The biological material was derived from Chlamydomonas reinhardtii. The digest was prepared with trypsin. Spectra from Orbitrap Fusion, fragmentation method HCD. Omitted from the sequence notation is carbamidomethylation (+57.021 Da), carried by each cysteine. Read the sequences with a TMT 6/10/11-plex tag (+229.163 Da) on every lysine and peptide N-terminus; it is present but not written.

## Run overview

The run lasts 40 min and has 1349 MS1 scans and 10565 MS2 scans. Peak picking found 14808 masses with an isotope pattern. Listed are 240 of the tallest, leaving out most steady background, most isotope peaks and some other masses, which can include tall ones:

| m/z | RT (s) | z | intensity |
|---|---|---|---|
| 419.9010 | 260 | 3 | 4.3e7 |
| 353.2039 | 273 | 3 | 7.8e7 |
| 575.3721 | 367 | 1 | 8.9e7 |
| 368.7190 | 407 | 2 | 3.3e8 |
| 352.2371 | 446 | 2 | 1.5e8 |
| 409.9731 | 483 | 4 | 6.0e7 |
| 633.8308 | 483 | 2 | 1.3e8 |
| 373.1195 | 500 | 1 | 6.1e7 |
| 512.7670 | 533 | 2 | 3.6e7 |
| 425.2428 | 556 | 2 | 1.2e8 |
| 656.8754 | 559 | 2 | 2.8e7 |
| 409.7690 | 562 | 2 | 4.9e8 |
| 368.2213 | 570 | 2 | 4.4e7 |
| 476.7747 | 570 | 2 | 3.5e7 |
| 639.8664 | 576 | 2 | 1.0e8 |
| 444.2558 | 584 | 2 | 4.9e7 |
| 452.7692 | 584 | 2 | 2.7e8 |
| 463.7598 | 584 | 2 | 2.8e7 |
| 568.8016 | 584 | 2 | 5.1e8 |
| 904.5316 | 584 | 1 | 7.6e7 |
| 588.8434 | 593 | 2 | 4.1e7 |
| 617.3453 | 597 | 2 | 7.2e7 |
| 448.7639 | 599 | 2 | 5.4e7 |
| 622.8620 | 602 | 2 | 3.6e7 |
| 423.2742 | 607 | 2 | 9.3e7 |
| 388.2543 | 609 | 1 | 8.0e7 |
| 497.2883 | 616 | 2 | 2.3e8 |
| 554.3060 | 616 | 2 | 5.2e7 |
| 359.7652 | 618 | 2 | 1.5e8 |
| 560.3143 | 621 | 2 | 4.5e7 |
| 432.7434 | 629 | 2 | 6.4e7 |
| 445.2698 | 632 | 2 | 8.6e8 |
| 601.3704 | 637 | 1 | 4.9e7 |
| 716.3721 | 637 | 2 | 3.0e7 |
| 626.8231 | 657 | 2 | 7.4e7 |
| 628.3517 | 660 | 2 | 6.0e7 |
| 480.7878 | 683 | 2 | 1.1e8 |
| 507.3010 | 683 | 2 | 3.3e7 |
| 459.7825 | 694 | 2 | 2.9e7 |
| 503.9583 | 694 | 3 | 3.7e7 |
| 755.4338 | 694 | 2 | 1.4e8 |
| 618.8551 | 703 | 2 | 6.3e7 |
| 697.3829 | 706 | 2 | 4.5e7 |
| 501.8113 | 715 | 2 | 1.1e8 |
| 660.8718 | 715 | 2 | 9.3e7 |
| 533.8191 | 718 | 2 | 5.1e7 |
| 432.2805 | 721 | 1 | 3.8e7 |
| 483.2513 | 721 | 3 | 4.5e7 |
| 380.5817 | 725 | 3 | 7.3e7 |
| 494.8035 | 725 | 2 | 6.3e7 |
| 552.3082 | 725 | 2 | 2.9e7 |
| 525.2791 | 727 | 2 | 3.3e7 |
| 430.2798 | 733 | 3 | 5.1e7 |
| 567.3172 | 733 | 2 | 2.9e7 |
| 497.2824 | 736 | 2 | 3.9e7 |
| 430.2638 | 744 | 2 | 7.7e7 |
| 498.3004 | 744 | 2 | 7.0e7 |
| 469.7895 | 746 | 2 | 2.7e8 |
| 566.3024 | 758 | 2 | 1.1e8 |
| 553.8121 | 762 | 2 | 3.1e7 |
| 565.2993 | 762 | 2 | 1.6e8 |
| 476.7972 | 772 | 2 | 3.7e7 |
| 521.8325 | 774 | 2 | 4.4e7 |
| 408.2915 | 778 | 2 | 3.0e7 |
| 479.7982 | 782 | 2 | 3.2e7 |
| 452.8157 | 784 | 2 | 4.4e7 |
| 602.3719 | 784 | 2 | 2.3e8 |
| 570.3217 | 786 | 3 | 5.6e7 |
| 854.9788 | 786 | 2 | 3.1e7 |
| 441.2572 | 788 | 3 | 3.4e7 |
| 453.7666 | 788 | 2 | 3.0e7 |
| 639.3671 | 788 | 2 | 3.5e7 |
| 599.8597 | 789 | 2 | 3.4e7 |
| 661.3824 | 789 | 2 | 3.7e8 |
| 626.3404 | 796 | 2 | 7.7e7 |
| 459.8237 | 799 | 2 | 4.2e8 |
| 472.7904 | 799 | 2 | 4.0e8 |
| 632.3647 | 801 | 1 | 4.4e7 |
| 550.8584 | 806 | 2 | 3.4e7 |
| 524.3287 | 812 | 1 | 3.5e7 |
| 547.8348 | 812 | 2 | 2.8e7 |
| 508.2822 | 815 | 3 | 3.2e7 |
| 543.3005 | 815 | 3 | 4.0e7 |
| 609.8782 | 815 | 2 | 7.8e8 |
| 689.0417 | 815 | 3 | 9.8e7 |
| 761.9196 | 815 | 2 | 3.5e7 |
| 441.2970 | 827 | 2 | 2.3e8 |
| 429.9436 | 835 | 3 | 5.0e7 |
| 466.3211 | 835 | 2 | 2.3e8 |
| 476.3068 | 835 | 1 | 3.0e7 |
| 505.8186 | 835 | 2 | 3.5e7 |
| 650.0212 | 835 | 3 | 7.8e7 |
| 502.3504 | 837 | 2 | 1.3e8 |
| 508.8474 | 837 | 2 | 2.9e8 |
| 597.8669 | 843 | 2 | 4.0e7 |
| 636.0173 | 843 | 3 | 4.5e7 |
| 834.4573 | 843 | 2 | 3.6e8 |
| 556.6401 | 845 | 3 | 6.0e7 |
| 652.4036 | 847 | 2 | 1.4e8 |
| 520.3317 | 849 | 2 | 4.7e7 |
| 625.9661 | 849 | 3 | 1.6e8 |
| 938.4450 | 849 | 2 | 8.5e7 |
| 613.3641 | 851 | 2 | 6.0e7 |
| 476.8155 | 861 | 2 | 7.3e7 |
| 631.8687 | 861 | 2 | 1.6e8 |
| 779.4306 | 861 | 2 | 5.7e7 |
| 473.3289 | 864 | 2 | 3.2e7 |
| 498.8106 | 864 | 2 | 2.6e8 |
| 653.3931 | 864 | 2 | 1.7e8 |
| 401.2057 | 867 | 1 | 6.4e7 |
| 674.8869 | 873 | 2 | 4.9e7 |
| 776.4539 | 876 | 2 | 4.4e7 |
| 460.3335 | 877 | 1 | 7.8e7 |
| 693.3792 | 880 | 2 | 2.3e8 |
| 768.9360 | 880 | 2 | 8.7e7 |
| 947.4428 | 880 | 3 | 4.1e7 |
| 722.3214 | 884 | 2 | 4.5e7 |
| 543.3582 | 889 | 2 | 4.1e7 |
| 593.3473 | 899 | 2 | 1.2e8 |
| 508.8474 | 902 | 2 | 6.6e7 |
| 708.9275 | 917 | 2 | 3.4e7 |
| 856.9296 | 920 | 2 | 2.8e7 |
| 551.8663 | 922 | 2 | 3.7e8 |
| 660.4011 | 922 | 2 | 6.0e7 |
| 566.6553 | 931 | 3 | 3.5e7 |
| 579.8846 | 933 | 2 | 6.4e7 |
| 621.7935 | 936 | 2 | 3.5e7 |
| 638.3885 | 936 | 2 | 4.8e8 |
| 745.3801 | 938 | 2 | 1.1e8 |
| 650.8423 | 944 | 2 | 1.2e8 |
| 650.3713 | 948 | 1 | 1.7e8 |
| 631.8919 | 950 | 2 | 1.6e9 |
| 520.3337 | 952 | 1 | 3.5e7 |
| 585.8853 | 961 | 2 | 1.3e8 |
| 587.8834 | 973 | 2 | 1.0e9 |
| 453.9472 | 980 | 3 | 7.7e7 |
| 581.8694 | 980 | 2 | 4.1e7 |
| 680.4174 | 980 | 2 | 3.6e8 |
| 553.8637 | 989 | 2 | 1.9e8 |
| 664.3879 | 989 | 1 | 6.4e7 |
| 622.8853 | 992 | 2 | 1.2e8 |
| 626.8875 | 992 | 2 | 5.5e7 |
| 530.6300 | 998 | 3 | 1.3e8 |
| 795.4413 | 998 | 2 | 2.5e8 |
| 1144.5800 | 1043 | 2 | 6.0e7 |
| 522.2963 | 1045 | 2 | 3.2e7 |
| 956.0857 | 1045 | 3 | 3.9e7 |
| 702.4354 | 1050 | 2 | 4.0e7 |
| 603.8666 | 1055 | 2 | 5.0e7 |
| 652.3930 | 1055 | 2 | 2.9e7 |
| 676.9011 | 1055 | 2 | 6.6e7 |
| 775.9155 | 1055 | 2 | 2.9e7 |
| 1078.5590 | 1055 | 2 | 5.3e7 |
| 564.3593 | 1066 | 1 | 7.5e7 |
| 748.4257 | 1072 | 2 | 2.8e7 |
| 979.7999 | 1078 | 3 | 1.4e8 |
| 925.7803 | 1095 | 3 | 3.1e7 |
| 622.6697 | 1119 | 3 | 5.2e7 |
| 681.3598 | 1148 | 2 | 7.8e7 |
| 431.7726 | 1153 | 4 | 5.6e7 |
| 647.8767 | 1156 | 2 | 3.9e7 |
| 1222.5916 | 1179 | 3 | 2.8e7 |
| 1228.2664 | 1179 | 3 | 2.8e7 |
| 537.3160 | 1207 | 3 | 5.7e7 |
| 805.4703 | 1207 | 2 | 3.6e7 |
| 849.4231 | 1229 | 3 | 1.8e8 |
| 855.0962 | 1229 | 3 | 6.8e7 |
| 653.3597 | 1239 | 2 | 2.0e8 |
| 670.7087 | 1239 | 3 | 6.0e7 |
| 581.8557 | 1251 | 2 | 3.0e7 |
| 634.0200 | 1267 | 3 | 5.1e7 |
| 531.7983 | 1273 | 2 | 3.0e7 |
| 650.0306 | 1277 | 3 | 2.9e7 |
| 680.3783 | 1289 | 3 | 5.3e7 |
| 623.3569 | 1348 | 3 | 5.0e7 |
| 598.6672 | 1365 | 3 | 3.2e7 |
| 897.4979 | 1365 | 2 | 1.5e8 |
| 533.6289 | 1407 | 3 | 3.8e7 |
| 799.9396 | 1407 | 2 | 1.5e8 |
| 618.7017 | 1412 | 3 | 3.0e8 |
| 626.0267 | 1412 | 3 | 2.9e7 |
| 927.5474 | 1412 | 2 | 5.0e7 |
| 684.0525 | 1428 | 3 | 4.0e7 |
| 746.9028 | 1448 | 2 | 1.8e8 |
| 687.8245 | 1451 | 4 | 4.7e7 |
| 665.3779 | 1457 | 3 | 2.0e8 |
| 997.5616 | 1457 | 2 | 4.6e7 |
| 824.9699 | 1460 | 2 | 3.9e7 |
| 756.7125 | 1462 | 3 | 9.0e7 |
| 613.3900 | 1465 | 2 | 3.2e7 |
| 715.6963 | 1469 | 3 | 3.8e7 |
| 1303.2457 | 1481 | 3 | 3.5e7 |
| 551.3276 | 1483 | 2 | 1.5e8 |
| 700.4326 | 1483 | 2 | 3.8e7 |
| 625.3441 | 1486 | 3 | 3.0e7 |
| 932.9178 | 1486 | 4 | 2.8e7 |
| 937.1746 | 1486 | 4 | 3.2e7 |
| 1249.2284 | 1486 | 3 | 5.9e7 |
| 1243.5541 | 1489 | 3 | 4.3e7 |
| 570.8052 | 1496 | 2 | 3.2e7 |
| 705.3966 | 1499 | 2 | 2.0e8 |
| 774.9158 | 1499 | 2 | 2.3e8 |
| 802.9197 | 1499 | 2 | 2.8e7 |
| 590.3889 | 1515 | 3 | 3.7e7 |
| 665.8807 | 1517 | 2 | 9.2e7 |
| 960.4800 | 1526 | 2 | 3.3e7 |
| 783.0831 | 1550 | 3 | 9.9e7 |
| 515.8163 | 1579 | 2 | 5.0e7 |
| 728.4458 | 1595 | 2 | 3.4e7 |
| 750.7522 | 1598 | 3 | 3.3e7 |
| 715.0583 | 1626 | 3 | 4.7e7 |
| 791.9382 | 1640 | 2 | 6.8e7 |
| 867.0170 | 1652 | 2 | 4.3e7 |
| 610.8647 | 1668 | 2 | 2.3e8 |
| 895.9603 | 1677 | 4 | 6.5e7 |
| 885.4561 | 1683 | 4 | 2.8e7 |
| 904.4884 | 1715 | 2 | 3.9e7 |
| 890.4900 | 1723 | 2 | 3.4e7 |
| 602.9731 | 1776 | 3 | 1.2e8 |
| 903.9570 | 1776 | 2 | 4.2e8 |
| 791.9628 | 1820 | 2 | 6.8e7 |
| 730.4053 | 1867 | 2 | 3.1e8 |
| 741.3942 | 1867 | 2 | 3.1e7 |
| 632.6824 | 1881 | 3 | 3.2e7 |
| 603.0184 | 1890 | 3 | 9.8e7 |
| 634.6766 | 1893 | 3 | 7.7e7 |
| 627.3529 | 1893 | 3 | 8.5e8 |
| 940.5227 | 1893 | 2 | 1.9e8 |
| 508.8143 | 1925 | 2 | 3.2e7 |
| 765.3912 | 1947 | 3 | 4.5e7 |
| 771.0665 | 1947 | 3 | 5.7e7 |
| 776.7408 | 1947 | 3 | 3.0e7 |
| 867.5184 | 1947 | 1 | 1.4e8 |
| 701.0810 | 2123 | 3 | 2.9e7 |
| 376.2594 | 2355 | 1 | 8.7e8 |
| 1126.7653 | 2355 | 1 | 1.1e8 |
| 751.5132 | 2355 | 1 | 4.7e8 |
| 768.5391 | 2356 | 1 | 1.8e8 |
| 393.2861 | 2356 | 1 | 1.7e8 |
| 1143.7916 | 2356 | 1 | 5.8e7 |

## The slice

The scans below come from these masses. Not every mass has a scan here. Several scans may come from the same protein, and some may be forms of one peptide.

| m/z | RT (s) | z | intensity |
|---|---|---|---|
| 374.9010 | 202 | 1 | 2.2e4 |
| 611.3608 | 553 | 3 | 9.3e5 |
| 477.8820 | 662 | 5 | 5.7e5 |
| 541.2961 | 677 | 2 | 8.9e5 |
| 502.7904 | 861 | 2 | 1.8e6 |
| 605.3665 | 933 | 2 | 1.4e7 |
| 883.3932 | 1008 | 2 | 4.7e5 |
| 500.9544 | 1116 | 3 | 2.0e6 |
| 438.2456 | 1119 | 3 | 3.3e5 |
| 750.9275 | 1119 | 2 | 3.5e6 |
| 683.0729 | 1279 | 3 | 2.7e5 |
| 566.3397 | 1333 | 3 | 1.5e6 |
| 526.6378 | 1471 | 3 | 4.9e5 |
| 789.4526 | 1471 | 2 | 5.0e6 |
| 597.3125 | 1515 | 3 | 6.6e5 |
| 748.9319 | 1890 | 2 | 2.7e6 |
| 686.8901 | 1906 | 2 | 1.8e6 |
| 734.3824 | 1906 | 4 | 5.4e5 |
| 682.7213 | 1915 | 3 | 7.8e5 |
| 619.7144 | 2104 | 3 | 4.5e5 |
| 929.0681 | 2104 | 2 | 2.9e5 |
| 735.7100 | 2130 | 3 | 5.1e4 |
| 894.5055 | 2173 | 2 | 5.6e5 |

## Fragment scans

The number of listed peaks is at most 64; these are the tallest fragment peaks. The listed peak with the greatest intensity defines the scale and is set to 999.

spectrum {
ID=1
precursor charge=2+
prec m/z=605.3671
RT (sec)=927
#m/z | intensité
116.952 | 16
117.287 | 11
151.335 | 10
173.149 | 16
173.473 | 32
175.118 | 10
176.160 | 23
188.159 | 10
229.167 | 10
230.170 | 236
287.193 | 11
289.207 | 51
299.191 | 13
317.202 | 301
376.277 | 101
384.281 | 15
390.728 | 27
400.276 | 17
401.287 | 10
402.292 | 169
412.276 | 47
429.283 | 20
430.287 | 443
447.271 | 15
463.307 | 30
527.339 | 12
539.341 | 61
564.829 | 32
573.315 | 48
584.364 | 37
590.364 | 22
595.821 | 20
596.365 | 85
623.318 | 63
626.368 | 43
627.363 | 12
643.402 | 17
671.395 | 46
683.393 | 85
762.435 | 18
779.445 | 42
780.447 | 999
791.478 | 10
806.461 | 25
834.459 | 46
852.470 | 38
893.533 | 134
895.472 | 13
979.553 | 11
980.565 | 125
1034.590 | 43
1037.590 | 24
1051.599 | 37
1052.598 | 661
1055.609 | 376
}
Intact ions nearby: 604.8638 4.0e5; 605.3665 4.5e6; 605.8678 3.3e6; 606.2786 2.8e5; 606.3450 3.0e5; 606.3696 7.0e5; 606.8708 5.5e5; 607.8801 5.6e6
Assignments:
376.277: y1
539.341: y2
626.368: y3
683.393: y4
780.447: y5
390.728: y5 2+
893.533: y6
447.271: y6 2+
317.202: b1
430.287: b2
527.339: b3
584.364: b4
671.395: b5
834.459: b6
762.435: y5-H2O
412.276: b2-H2O
289.207: a1
402.292: a2
643.402: a5
806.461: a6
596.365: parent-H2O 2+
230.170: tag ion
Best match: SLPGSYK
How sure: secure
Other contenders: none

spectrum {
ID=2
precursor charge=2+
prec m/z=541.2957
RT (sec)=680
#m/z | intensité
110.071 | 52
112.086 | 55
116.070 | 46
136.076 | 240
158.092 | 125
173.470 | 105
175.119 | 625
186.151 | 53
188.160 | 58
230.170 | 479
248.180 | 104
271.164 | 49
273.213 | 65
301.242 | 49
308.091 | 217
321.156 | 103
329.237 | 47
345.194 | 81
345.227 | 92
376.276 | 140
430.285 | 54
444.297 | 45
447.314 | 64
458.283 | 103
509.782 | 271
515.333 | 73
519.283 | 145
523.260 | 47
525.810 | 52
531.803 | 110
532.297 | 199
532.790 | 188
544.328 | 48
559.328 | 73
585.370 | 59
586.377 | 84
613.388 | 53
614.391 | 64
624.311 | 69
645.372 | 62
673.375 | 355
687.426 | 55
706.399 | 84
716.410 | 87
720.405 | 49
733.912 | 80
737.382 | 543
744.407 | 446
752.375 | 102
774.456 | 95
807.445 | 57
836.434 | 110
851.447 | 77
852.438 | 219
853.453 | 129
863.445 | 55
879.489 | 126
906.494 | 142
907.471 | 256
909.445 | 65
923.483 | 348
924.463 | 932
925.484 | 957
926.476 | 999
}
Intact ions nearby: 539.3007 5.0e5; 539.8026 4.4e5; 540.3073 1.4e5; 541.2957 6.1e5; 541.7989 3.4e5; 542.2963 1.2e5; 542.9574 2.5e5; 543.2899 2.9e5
Assignments:
175.119: y1
523.260: y4
624.311: y5
737.382: y6
345.194: b1
458.283: b2
559.328: b3
673.375: b4
744.407: b5
907.471: b6
158.092: y1-NH3
321.156: y2-NH3
430.285: a2
645.372: a4
716.410: a5
532.297: parent-H2O 2+
532.790: parent-NH3 2+
112.086: R-NH3 immonium
136.076: Y immonium
230.170: tag ion
Best match: DLTNAYR
How sure: secure
Other contenders: none

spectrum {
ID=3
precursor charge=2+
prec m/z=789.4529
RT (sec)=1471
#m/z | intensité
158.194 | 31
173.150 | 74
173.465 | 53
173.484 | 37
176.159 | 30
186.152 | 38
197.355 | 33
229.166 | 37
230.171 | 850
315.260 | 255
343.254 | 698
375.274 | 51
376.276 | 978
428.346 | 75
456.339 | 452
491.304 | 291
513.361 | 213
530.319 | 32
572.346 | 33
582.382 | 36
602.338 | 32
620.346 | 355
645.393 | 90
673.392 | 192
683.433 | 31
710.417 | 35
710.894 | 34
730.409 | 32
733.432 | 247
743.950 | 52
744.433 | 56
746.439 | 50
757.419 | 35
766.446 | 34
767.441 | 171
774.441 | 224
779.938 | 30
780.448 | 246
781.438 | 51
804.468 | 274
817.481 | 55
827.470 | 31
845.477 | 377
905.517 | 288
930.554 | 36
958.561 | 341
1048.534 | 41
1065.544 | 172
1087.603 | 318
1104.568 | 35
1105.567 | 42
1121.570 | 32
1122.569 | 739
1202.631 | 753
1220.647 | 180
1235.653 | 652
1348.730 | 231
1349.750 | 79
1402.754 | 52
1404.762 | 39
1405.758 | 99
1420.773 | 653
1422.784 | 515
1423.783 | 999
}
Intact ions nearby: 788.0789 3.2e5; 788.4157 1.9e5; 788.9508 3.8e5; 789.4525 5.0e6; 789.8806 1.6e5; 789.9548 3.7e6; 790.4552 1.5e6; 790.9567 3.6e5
Assignments:
376.276: y1
491.304: y2
620.346: y3
733.432: y4
804.468: y5
905.517: y6
1065.544: y7
1122.569: y8
1235.653: y9
343.254: b1
456.339: b2
513.361: b3
673.392: b4
774.441: b5
845.477: b6
958.561: b7
1087.603: b8
1202.631: b9
602.338: y3-H2O
827.470: b6-H2O
315.260: a1
428.346: a2
645.393: a4
746.439: a5
817.481: a6
780.448: parent-H2O 2+
230.171: tag ion
Best match: LLGCTAIEDK
How sure: secure
Other contenders: none

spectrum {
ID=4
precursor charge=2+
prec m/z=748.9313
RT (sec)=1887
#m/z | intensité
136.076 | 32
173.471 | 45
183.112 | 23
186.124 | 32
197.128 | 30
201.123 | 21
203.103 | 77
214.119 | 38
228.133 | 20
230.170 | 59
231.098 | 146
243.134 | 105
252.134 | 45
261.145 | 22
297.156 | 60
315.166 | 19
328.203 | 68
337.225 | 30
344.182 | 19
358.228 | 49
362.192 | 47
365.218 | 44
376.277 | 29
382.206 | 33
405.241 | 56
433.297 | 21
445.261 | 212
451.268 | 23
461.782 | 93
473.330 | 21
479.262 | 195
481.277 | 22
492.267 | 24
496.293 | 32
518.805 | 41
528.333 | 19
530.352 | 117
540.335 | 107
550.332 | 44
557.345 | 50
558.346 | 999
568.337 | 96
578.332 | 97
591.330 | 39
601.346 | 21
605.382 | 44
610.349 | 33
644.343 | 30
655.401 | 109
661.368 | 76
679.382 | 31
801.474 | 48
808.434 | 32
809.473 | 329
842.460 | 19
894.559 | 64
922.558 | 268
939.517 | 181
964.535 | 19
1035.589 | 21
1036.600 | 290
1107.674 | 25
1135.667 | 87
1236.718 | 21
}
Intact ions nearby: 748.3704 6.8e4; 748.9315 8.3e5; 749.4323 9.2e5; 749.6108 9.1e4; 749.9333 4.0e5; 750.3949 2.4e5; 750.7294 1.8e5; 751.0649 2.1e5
Assignments:
261.145: y2
362.192: y3
842.460: y8
939.517: y9
358.228: b1
445.261: b2
558.346: b3
655.401: b4
809.473: b6
922.558: b7
1036.600: b8
1135.667: b9
1236.718: b10
243.134: y2-H2O
344.182: y3-H2O
540.335: b3-H2O
530.352: a3
894.559: a7
1107.674: a9
183.112: internal-SL-H2O
186.124: internal-NV-CO
201.123: internal-SL
203.103: internal-TE-CO
214.119: internal-NV
228.133: internal-LN
231.098: internal-TE
252.134: internal-PPG
297.156: internal-NVT-H2O
315.166: internal-NVT
365.218: internal-LPPG
382.206: internal-PGLN
479.262: internal-PPGLN
481.277: internal-PGLNV
578.332: internal-PPGLNV
230.170: tag ion
Best match: QSLPPGLNVTEL
How sure: secure
Other contenders: none

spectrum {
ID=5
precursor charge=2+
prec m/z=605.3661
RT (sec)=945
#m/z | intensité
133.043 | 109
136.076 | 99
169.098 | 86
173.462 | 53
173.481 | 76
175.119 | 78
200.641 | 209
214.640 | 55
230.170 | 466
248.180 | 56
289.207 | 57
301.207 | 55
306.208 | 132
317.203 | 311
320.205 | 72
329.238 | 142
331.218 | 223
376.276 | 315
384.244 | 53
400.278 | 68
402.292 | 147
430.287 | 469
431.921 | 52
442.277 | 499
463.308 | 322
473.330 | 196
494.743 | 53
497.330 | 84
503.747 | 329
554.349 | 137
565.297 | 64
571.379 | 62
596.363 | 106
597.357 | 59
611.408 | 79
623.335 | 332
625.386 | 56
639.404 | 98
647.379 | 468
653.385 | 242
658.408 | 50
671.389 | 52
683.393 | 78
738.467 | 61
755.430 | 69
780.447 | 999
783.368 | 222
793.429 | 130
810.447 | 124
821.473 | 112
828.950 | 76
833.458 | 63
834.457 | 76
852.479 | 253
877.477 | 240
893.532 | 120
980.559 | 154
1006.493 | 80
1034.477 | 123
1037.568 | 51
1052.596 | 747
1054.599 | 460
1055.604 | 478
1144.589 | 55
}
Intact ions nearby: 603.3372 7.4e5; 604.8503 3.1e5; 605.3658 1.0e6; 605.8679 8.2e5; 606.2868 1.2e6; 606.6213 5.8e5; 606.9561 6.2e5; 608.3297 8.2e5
The same precursor as scan 1 and at about the same time. Recurring here: that scan's b1, b2, b5, b6, y1, y4, y5 and y6.
Assignments:
376.276: y1
683.393: y4
780.447: y5
893.532: y6
317.203: b1
430.287: b2
671.389: b5
834.457: b6
653.385: b5-H2O
289.207: a1
402.292: a2
596.363: parent-H2O 2+
136.076: Y immonium
230.170: tag ion
Best match: SLPGSYK
How sure: probable
Other contenders: none

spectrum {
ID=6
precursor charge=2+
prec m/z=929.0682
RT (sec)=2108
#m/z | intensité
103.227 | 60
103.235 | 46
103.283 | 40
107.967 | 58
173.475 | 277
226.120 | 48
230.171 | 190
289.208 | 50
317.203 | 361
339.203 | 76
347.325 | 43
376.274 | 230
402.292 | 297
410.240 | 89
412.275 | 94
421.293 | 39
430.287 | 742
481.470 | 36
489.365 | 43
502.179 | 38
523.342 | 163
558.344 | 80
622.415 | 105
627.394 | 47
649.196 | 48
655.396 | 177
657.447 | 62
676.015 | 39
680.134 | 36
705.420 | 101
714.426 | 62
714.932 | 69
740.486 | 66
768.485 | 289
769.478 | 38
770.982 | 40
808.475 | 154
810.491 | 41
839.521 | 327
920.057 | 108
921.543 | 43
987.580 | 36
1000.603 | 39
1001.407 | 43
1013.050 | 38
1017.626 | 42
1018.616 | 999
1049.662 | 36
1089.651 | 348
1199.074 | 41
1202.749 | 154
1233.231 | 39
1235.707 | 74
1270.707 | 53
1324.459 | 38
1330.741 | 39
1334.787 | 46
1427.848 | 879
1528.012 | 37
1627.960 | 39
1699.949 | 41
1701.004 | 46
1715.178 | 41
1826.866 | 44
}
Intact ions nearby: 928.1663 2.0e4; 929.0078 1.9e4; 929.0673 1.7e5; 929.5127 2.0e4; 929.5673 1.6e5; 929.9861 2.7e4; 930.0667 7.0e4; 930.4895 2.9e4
Assignments:
376.274: y1
523.342: y2
622.415: y3
808.475: y5
1018.616: y7
1089.651: y8
1202.749: y9
1427.848: y11
714.426: y11 2+
770.982: y12 2+
317.203: b1
430.287: b2
655.396: b4
768.485: b5
839.521: b6
1049.662: b8
1235.707: b10
1334.787: b11
1000.603: y7-H2O
705.420: y11-H2O 2+
412.275: b2-H2O
289.208: a1
402.292: a2
740.486: a5
920.057: parent-H2O 2+
226.120: internal-PQ
339.203: internal-IPQ
410.240: internal-PQLA
230.171: tag ion
714.932: y11 2+ isotope
Best match: SIPQLAPLGEVFK
How sure: secure
Other contenders: none

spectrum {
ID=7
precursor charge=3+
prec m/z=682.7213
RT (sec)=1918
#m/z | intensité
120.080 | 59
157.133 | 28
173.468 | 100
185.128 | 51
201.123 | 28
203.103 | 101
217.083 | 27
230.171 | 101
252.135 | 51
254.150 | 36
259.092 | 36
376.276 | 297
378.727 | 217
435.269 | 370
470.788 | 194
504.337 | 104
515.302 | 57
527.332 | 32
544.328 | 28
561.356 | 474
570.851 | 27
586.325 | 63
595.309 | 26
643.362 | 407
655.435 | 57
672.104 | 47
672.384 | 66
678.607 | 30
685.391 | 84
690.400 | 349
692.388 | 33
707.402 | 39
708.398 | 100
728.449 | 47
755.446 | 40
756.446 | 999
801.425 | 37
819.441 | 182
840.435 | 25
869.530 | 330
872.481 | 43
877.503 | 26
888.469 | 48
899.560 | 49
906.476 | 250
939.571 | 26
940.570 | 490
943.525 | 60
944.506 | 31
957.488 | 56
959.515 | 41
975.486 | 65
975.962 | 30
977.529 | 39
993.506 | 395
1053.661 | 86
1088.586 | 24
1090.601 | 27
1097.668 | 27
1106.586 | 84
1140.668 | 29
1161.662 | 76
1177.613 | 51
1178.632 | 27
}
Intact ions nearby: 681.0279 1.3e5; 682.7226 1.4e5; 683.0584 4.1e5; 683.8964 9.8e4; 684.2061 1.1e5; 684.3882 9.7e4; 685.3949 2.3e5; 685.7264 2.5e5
Assignments:
376.276: y1
504.337: y2
561.356: y3
690.400: y4
819.441: y5
906.476: y6
993.506: y7
1106.586: y8
515.302: b3
643.362: b5
756.446: b6
869.530: b7
940.570: b8
1053.661: b9
544.328: y3-NH3
672.384: y4-H2O
801.425: y5-H2O
888.469: y6-H2O
975.486: y7-H2O
1088.586: y8-H2O
728.449: a6
157.133: internal-LA-CO
185.128: internal-LA
201.123: internal-LS
217.083: internal-SE
259.092: internal-EE
230.171: tag ion
Best match: DVAAGLLALSSEEGQK
How sure: secure
Other contenders: none

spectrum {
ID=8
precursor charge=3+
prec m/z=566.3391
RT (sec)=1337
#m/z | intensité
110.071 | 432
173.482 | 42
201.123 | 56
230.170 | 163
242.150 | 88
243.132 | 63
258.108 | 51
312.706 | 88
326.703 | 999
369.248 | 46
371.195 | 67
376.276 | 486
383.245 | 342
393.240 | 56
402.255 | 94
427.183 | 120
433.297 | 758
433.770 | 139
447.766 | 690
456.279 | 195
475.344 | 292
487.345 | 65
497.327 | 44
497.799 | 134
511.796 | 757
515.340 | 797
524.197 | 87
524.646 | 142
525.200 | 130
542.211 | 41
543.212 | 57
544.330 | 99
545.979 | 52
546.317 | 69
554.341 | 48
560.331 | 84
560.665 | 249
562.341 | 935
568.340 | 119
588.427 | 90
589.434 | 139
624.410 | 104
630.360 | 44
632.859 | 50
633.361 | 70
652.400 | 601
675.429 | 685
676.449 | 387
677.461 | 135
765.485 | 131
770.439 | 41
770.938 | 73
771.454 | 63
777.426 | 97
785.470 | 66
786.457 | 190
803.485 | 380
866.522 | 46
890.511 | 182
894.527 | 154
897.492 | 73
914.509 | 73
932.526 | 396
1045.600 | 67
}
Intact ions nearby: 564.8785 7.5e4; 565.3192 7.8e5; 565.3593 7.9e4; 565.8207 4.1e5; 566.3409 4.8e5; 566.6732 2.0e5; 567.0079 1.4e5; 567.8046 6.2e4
Assignments:
376.276: y1
433.297: y2
562.341: y3
675.429: y4
803.485: y5
932.526: y6
402.255: b2
515.340: b3
652.400: b4
326.703: b4 2+
765.485: b5
383.245: b5 2+
894.527: b6
447.766: b6 2+
511.796: b7 2+
568.340: b8 2+
632.859: b9 2+
544.330: y3-H2O
785.470: y5-H2O
786.457: y5-NH3
393.240: y5-H2O 2+
914.509: y6-H2O
497.327: b3-H2O
487.345: a3
560.331: parent-H2O 3+
560.665: parent-NH3 3+
242.150: internal-QL
243.132: internal-LE
258.108: internal-EQ
371.195: internal-LEQ
110.071: H immonium
230.170: tag ion
633.361: b9 2+ isotope
Best match: ATLHLEQLEGK
How sure: secure
Other contenders: none

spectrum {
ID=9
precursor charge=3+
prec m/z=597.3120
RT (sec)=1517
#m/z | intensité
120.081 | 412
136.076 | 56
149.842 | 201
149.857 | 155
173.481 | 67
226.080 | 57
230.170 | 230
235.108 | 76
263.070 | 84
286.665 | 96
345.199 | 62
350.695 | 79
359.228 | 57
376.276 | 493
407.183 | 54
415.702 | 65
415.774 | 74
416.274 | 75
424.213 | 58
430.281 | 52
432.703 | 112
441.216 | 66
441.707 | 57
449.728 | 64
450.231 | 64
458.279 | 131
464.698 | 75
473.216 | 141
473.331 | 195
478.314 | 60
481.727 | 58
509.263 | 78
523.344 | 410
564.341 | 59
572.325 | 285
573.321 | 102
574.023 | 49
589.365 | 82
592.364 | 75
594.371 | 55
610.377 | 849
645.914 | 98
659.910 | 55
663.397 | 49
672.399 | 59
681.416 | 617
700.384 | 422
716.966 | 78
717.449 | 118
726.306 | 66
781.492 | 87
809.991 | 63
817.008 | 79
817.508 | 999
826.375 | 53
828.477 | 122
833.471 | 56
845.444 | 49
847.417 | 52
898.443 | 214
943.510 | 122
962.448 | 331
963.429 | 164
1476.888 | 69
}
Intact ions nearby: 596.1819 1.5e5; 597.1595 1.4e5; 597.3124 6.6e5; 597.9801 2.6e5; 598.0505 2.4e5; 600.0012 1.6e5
Assignments:
376.276: y1
523.344: y2
610.377: y3
681.416: y4
828.477: y5
943.510: y6
345.199: b1
458.279: b2
572.325: b3
700.384: b4
847.417: b5
962.448: b6
592.364: y3-H2O
663.397: y4-H2O
898.443: b6-CH4SO
430.281: a2
235.108: internal-SF
263.070: internal-M[Oxidation]D
120.081: F immonium
230.170: tag ion
Best match: DLNQM[Oxidation]DFASFK
How sure: secure
Other contenders: none

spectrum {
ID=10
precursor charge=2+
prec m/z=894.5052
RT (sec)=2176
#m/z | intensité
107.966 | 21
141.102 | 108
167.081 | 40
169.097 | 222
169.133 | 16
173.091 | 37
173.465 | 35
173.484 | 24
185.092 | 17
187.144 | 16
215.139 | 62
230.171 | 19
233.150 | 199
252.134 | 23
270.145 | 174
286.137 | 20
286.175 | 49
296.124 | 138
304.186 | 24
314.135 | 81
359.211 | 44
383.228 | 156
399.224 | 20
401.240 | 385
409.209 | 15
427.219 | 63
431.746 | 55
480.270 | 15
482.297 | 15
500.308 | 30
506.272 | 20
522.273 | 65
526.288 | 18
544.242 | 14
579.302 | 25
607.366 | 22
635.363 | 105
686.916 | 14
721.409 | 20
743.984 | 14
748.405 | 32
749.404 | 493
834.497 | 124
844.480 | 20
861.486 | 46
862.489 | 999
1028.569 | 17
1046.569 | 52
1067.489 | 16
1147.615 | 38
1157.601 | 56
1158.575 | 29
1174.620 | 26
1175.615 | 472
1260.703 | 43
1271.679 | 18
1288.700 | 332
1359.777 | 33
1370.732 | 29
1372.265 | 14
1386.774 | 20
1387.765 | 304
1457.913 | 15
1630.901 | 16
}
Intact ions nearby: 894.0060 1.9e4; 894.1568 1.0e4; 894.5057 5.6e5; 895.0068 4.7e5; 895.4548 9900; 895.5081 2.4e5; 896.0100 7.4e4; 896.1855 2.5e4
Assignments:
233.150: y2
304.186: y3
401.240: y4
500.308: y5
359.211: b1
522.273: b2
635.363: b3
749.404: b4
862.489: b5
1046.569: b7
1175.615: b8
1288.700: b9
1387.765: b10
215.139: y2-H2O
286.175: y3-H2O
383.228: y4-H2O
482.297: y5-H2O
844.480: b5-H2O
1028.569: b7-H2O
1157.601: b8-H2O
1271.679: b9-NH3
1370.732: b10-NH3
607.366: a3
721.409: a4
834.497: a5
1147.615: a8
1260.703: a9
1359.777: a10
141.102: internal-PA-CO
167.081: internal-PS-H2O
169.097: internal-PA
173.091: internal-AT
185.092: internal-PS
252.134: internal-PAT-H2O
270.145: internal-PAT
296.124: internal-PSE-H2O
314.135: internal-PSE
427.219: internal-LPSE
526.288: internal-PSEIV
230.171: tag ion
Best match: EYLNLPSEIVPATL
How sure: secure
Other contenders: none

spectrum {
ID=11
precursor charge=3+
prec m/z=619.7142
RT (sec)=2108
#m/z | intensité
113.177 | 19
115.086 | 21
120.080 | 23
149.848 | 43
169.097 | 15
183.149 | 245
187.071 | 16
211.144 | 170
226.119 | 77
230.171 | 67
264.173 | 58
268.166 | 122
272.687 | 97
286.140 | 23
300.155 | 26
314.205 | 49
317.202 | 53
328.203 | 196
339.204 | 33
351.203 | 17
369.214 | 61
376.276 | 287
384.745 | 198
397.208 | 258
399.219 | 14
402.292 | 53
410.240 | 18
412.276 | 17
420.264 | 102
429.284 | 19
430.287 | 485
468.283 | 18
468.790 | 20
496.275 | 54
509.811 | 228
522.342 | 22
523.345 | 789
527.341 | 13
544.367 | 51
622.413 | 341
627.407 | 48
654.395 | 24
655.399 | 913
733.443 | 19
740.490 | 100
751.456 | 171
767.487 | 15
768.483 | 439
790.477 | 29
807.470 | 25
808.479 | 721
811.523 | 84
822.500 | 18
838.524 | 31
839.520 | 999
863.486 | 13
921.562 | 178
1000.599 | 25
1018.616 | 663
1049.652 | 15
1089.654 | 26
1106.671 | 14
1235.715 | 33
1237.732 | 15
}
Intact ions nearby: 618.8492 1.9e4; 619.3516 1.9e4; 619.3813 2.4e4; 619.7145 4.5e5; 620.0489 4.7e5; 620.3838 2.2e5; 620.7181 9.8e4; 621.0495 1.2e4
The same neutral mass as scan 6, in a different charge state and at about the same time. The peaks in common include that scan's b8, b10, y1, y2, y3, y5, y7 and y8.
Assignments:
376.276: y1
523.345: y2
622.413: y3
751.456: y4
808.479: y5
921.562: y6
1018.616: y7
509.811: y7 2+
1089.654: y8
317.202: b1
430.287: b2
527.341: b3
655.399: b4
768.483: b5
839.520: b6
1049.652: b8
1106.671: b9
1235.715: b10
733.443: y4-H2O
1000.599: y7-H2O
412.276: b2-H2O
822.500: b6-NH3
402.292: a2
627.407: a4
740.490: a5
811.523: a6
169.097: internal-AP
183.149: internal-IP-CO
187.071: internal-GE
211.144: internal-IP
226.119: internal-PQ
268.166: internal-PLG
286.140: internal-GEV
300.155: internal-LGE
339.204: internal-IPQ
397.208: internal-PLGE
410.240: internal-PQLA
496.275: internal-PLGEV
120.080: F immonium
230.171: tag ion
Best match: SIPQLAPLGEVFK
How sure: secure
Other contenders: none

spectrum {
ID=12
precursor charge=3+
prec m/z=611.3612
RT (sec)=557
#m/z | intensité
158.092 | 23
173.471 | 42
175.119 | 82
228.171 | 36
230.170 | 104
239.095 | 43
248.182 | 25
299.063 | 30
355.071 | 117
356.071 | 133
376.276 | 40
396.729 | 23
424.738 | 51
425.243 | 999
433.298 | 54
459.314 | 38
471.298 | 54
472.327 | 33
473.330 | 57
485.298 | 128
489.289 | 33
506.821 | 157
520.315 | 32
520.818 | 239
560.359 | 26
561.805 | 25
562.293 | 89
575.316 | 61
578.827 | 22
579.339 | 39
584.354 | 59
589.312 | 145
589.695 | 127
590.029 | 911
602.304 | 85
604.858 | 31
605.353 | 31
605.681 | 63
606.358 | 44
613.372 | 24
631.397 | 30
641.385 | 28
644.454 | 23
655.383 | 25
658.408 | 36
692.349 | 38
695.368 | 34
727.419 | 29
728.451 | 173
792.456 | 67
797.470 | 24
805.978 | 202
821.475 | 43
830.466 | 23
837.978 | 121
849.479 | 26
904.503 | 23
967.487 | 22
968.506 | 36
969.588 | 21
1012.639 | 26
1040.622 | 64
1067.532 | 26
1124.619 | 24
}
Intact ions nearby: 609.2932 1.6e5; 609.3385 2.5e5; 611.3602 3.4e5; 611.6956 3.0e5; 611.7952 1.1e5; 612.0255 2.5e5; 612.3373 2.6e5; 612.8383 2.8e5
Assignments:
376.276: y1
792.456: y5
396.729: y5 2+
644.454: b2
969.588: b5
485.298: b5 2+
1040.622: b6
520.818: b6 2+
604.858: b8 2+
655.383: b9 2+
459.314: y2-CH4SO
560.359: y3-CH4SO
606.358: y3-H2O
631.397: y4-CH4SO
728.451: y5-CH4SO
590.029: parent-CH4SO 3+
605.353: parent-H2O 3+
605.681: parent-NH3 3+
230.170: tag ion
Best match: GKPNNAPATM[Oxidation]K
How sure: probable
Other contenders: none

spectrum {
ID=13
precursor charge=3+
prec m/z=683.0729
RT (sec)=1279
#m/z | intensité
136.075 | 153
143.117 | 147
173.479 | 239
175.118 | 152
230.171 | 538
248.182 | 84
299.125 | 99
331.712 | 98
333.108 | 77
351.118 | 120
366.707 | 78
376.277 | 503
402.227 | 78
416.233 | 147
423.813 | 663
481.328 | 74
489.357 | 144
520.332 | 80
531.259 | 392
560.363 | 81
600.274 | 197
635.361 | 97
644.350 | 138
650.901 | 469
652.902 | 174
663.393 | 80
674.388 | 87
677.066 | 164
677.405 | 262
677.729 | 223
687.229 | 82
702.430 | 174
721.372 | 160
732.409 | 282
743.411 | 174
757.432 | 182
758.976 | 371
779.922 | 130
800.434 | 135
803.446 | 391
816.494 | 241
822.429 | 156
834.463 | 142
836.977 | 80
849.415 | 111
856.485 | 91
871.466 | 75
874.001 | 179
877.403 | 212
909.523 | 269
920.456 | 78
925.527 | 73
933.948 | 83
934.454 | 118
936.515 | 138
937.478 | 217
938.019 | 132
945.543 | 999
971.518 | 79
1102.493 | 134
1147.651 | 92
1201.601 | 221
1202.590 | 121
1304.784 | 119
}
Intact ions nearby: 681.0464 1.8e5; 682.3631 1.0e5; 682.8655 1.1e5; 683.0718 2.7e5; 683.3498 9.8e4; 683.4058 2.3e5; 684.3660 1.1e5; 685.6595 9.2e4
Assignments:
376.277: y1
489.357: y2
423.813: y3 2+
481.328: y4 2+
1304.784: y8
652.902: y8 2+
702.430: y9 2+
758.976: y10 2+
816.494: y11 2+
874.001: y12 2+
416.233: b2
531.259: b3
644.350: b4
743.411: b5
800.434: b6
871.466: b7
1201.601: b10
779.922: b11 2+
677.066: parent-H2O 3+
677.405: parent-NH3 3+
230.171: tag ion
Best match: ADDLVGASQDKLK
How sure: secure
Other contenders: none

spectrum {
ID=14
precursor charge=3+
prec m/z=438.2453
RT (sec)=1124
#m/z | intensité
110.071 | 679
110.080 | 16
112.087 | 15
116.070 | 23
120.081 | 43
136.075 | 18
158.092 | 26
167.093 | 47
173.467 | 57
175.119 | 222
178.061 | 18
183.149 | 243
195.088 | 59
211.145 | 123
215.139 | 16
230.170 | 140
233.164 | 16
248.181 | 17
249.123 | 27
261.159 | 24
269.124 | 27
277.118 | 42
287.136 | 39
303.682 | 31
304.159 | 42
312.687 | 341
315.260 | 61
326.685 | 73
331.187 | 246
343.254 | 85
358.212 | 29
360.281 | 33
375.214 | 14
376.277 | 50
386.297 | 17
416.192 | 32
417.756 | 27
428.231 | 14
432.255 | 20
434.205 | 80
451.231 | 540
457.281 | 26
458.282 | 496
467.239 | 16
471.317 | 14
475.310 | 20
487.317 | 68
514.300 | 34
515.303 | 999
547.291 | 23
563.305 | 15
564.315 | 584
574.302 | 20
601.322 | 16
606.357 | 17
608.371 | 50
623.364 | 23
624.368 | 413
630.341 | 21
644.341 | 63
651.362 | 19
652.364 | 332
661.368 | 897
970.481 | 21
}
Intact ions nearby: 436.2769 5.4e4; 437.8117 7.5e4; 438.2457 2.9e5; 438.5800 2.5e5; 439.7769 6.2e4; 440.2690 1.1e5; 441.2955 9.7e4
Assignments:
175.119: y1
304.159: y2
451.231: y3
564.315: y4
661.368: y5
331.187: y5 2+
428.231: y7 2+
970.481: y8
343.254: b1
458.282: b2
515.303: b3
652.364: b4
326.685: b4 2+
375.214: b5 2+
158.092: y1-NH3
287.136: y2-NH3
434.205: y3-NH3
547.291: y4-NH3
644.341: y5-NH3
315.260: a1
624.368: a4
167.093: internal-GH-CO
183.149: internal-PL-CO
195.088: internal-GH
211.145: internal-PL
233.164: internal-LF-CO
249.123: internal-FE-CO
261.159: internal-LF
277.118: internal-FE
358.212: internal-PLF
110.071: H immonium
112.087: R-NH3 immonium
120.081: F immonium
230.170: tag ion
Best match: LDGHPLFER
How sure: secure
Other contenders: none

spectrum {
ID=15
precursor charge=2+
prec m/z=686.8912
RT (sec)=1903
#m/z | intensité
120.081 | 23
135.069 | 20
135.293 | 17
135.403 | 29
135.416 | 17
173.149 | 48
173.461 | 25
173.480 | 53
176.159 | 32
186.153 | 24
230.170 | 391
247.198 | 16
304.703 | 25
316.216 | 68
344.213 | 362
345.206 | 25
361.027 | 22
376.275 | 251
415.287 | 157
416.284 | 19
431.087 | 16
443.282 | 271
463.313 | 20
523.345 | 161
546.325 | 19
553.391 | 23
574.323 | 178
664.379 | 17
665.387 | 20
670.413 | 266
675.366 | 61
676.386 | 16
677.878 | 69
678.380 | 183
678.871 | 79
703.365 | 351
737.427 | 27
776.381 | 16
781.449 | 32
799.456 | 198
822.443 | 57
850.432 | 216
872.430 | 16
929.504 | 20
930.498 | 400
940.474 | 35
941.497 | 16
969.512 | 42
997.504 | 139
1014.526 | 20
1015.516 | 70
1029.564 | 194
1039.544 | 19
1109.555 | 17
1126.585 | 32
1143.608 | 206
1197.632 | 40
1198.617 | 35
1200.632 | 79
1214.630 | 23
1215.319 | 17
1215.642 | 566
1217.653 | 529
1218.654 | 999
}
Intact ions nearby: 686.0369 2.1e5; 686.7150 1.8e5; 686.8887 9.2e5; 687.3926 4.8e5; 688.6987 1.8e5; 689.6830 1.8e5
Assignments:
376.275: y1
523.345: y2
670.413: y3
799.456: y4
930.498: y5
1029.564: y6
344.213: b1
443.282: b2
574.323: b3
703.365: b4
850.432: b5
997.504: b6
781.449: y4-H2O
316.216: a1
415.287: a2
546.325: a3
675.366: a4
822.443: a5
969.512: a6
677.878: parent-H2O 2+
678.380: parent-NH3 2+
120.081: F immonium
230.170: tag ion
Best match: NVMEFFK
How sure: secure
Other contenders: none

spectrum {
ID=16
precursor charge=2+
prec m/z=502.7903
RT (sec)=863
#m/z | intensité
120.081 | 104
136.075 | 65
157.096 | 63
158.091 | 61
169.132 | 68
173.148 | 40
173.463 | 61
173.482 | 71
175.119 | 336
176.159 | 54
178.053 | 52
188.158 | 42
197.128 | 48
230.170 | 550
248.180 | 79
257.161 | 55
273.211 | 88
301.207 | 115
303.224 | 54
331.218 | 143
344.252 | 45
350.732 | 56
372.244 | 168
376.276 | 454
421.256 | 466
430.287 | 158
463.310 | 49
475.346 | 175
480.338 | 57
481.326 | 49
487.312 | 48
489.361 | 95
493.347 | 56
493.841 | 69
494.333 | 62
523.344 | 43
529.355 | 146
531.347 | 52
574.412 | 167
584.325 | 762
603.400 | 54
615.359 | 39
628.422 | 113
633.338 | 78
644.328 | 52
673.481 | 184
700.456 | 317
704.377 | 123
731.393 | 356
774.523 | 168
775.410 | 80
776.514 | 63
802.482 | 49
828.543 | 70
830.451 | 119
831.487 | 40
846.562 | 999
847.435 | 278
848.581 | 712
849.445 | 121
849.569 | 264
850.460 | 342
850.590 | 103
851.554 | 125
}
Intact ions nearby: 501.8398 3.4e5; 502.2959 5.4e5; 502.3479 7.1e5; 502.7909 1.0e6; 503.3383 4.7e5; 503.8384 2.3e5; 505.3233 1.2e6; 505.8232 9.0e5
Assignments:
175.119: y1
421.256: y3
633.338: y5
704.377: y6
301.207: b1
372.244: b2
584.325: b4
731.393: b5
158.091: y1-NH3
257.161: y2-NH3
273.211: a1
344.252: a2
120.081: F immonium
230.170: tag ion
Best match: AAPDFVR
How sure: probable
Other contenders: none

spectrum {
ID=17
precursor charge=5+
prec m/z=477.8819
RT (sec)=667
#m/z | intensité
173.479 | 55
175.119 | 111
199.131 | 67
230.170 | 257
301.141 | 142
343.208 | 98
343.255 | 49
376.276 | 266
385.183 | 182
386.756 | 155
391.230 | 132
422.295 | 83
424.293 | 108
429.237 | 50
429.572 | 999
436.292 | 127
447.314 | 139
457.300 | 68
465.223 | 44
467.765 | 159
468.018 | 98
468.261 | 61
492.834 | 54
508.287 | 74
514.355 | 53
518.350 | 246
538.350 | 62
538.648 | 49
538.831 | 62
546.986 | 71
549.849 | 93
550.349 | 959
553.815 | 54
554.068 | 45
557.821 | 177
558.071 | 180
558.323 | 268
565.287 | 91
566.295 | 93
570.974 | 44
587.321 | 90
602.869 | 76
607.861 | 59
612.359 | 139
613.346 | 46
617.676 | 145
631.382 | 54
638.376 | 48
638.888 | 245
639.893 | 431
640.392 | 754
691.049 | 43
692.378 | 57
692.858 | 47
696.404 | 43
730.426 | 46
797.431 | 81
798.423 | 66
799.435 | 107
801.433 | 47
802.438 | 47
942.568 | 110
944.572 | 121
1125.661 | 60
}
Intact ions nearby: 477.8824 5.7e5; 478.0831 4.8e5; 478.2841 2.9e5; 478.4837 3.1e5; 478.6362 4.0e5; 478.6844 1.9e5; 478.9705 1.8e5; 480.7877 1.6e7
Assignments:
376.276: y1
447.314: y2
518.350: y3
730.426: y5
508.287: y7 2+
391.230: y8 3+
429.572: y9 3+
386.756: b3 2+
436.292: b4 2+
492.834: b5 2+
550.349: b6 2+
607.861: b7 2+
692.858: y10-NH3 2+
230.170: tag ion
Best match: KGQVLDDRERPDAAK
How sure: probable
Other contenders: none

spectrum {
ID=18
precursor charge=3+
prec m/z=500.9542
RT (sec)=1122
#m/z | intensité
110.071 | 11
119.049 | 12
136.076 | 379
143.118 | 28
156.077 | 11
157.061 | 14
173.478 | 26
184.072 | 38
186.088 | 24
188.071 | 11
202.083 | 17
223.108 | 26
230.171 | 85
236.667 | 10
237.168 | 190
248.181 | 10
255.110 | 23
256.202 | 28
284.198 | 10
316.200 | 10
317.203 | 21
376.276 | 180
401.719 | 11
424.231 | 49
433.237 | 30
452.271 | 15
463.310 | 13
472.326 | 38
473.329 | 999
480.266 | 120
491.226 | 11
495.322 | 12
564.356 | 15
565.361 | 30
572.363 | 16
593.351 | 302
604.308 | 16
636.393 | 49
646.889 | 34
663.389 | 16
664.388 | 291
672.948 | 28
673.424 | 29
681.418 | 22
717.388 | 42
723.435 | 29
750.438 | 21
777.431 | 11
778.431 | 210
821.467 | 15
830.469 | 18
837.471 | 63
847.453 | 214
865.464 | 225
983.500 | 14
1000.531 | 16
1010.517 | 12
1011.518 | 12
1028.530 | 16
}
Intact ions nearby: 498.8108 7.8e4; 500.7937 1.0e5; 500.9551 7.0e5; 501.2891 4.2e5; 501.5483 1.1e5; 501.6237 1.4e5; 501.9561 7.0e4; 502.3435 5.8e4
Assignments:
376.276: y1
473.329: y2
237.168: y2 2+
636.393: y3
837.471: y5
317.203: b1
480.266: b2
593.351: b3
664.388: b4
778.431: b5
865.464: b6
1028.530: b7
847.453: b6-H2O
1010.517: b7-H2O
452.271: a2
565.361: a3
750.438: a5
1000.531: a7
184.072: internal-NS-H2O
186.088: internal-AN
202.083: internal-NS
136.076: Y immonium
230.171: tag ion
1011.518: b7-H2O isotope
Best match: SYLANSYPK
How sure: secure
Other contenders: none

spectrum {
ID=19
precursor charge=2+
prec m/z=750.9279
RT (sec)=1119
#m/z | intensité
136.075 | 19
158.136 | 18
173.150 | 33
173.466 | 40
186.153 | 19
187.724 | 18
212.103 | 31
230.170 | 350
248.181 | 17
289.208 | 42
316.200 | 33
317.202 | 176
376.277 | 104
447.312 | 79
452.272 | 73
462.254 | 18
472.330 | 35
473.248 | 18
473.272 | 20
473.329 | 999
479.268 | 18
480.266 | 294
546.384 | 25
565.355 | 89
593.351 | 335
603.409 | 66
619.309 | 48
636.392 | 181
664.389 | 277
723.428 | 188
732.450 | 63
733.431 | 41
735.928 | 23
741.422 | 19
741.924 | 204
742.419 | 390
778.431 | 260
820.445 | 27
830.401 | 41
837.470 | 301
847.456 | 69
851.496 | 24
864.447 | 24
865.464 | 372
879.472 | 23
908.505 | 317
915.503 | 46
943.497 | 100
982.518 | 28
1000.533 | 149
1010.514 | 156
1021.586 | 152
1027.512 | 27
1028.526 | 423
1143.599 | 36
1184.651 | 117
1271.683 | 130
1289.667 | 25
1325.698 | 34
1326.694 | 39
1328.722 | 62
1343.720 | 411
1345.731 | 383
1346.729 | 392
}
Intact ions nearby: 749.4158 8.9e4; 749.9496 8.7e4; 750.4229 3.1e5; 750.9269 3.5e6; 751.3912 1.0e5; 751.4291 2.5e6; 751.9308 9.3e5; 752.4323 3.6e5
The same neutral mass as scan 18, in a different charge state and at about the same time. The peaks in common include scan 18's b4, b5, b6, b7, y1, y2, y3 and y5.
Assignments:
376.277: y1
473.329: y2
636.392: y3
723.428: y4
837.470: y5
908.505: y6
1021.586: y7
1184.651: y8
317.202: b1
480.266: b2
593.351: b3
664.389: b4
778.431: b5
865.464: b6
1028.526: b7
820.445: y5-NH3
462.254: b2-H2O
847.456: b6-H2O
1010.514: b7-H2O
289.208: a1
452.272: a2
565.355: a3
1000.533: a7
741.924: parent-H2O 2+
742.419: parent-NH3 2+
136.075: Y immonium
230.170: tag ion
Best match: SYLANSYPK
How sure: secure
Other contenders: none

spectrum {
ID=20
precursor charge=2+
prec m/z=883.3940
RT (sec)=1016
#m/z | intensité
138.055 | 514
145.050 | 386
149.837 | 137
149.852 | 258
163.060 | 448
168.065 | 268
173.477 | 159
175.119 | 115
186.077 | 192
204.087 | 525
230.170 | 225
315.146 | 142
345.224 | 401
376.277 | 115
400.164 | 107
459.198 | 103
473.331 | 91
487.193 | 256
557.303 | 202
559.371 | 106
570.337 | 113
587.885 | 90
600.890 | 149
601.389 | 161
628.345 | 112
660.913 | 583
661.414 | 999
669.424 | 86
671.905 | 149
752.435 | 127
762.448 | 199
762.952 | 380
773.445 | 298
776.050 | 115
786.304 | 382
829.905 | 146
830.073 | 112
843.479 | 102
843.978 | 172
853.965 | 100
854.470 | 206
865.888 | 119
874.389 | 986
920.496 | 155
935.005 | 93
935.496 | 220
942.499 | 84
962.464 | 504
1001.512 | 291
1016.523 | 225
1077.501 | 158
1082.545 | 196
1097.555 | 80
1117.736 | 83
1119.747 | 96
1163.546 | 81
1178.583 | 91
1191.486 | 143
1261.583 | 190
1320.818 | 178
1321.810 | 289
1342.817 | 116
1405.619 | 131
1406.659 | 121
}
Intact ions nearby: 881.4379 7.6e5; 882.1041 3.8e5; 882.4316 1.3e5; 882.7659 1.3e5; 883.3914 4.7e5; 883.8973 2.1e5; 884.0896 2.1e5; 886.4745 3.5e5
Assignments: none made
Best match: no reliable match

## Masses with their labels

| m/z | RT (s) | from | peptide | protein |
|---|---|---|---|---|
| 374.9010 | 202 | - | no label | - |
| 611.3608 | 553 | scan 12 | GKPNNAPATM[Oxidation]K | Uncharacterized protein (A8J276) |
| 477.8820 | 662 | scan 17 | KGQVLDDRERPDAAK | Phospholipid-transporting ATPase (A0A2K3D560) |
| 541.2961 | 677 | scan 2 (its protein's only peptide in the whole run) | DLTNAYR | Methyltransferase type 11 domain-containing protein (A0A2K3D6M2) (rests on one peptide) |
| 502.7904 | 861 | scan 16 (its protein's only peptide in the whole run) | AAPDFVR | Phosphodiesterase (A0A2K3D180) (rests on one peptide) |
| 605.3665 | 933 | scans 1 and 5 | SLPGSYK | Uncharacterized protein (A8J276) |
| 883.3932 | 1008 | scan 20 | no label | - |
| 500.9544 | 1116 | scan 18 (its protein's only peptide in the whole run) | SYLANSYPK | atpA (rests on one peptide) |
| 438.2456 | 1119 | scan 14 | LDGHPLFER | tRNA (guanine-N(7)-)-methyltransferase (A0A2K3DIL4) |
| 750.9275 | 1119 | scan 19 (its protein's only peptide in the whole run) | SYLANSYPK | atpA (rests on one peptide) |
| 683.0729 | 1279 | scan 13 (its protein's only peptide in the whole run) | ADDLVGASQDKLK | TRXH (rests on one peptide) |
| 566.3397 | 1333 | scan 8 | ATLHLEQLEGK | Coatomer subunit gamma (A0A2K3DRN1) |
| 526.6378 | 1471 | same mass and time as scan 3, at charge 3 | LLGCTAIEDK | Phospholipid-transporting ATPase (A0A2K3D560) |
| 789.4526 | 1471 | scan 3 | LLGCTAIEDK | Phospholipid-transporting ATPase (A0A2K3D560) |
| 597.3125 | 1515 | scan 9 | DLNQM[Oxidation]DFASFK | Phospholipid-transporting ATPase (A0A2K3D560) |
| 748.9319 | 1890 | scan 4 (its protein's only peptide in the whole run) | QSLPPGLNVTEL | 60S ribosomal protein L38 (Q8GUQ9) (rests on one peptide) |
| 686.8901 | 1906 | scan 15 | NVMEFFK | Phospholipid-transporting ATPase (A0A2K3D560) |
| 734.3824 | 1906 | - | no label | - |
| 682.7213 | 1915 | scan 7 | DVAAGLLALSSEEGQK | tRNA (guanine-N(7)-)-methyltransferase (A0A2K3DIL4) |
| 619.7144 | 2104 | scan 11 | SIPQLAPLGEVFK | Coatomer subunit gamma (A0A2K3DRN1) |
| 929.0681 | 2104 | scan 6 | SIPQLAPLGEVFK | Coatomer subunit gamma (A0A2K3DRN1) |
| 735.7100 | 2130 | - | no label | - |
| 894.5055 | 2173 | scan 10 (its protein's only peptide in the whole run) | EYLNLPSEIVPATL | Plectin/eS10 N-terminal domain-containing protein (A8J4Q3) (rests on one peptide) |

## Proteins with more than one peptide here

- Scans 1, 5 and 12: 2 peptides of Uncharacterized protein (CHLRE_06g284600v5, A8J276). These scans cover residues 72-78 and 99-109 of its 117 residues.
- Scans 3, 9, 15 and 17: 4 peptides of Phospholipid-transporting ATPase (CHLRE_12g536000v5, A0A2K3D560). These scans cover residues 195-205, 418-424, 447-461 and 676-685 of its 1417 residues.
- Scans 6, 8 and 11: 2 peptides of Coatomer subunit gamma (CHLRE_06g310750v5, A0A2K3DRN1). These scans cover residues 543-553 and 641-653 of its 899 residues.
- Scans 7 and 14: 2 peptides of tRNA (guanine-N(7)-)-methyltransferase (CHLRE_07g314550v5, A0A2K3DIL4). These scans cover residues 238-246 and 255-270 of its 293 residues.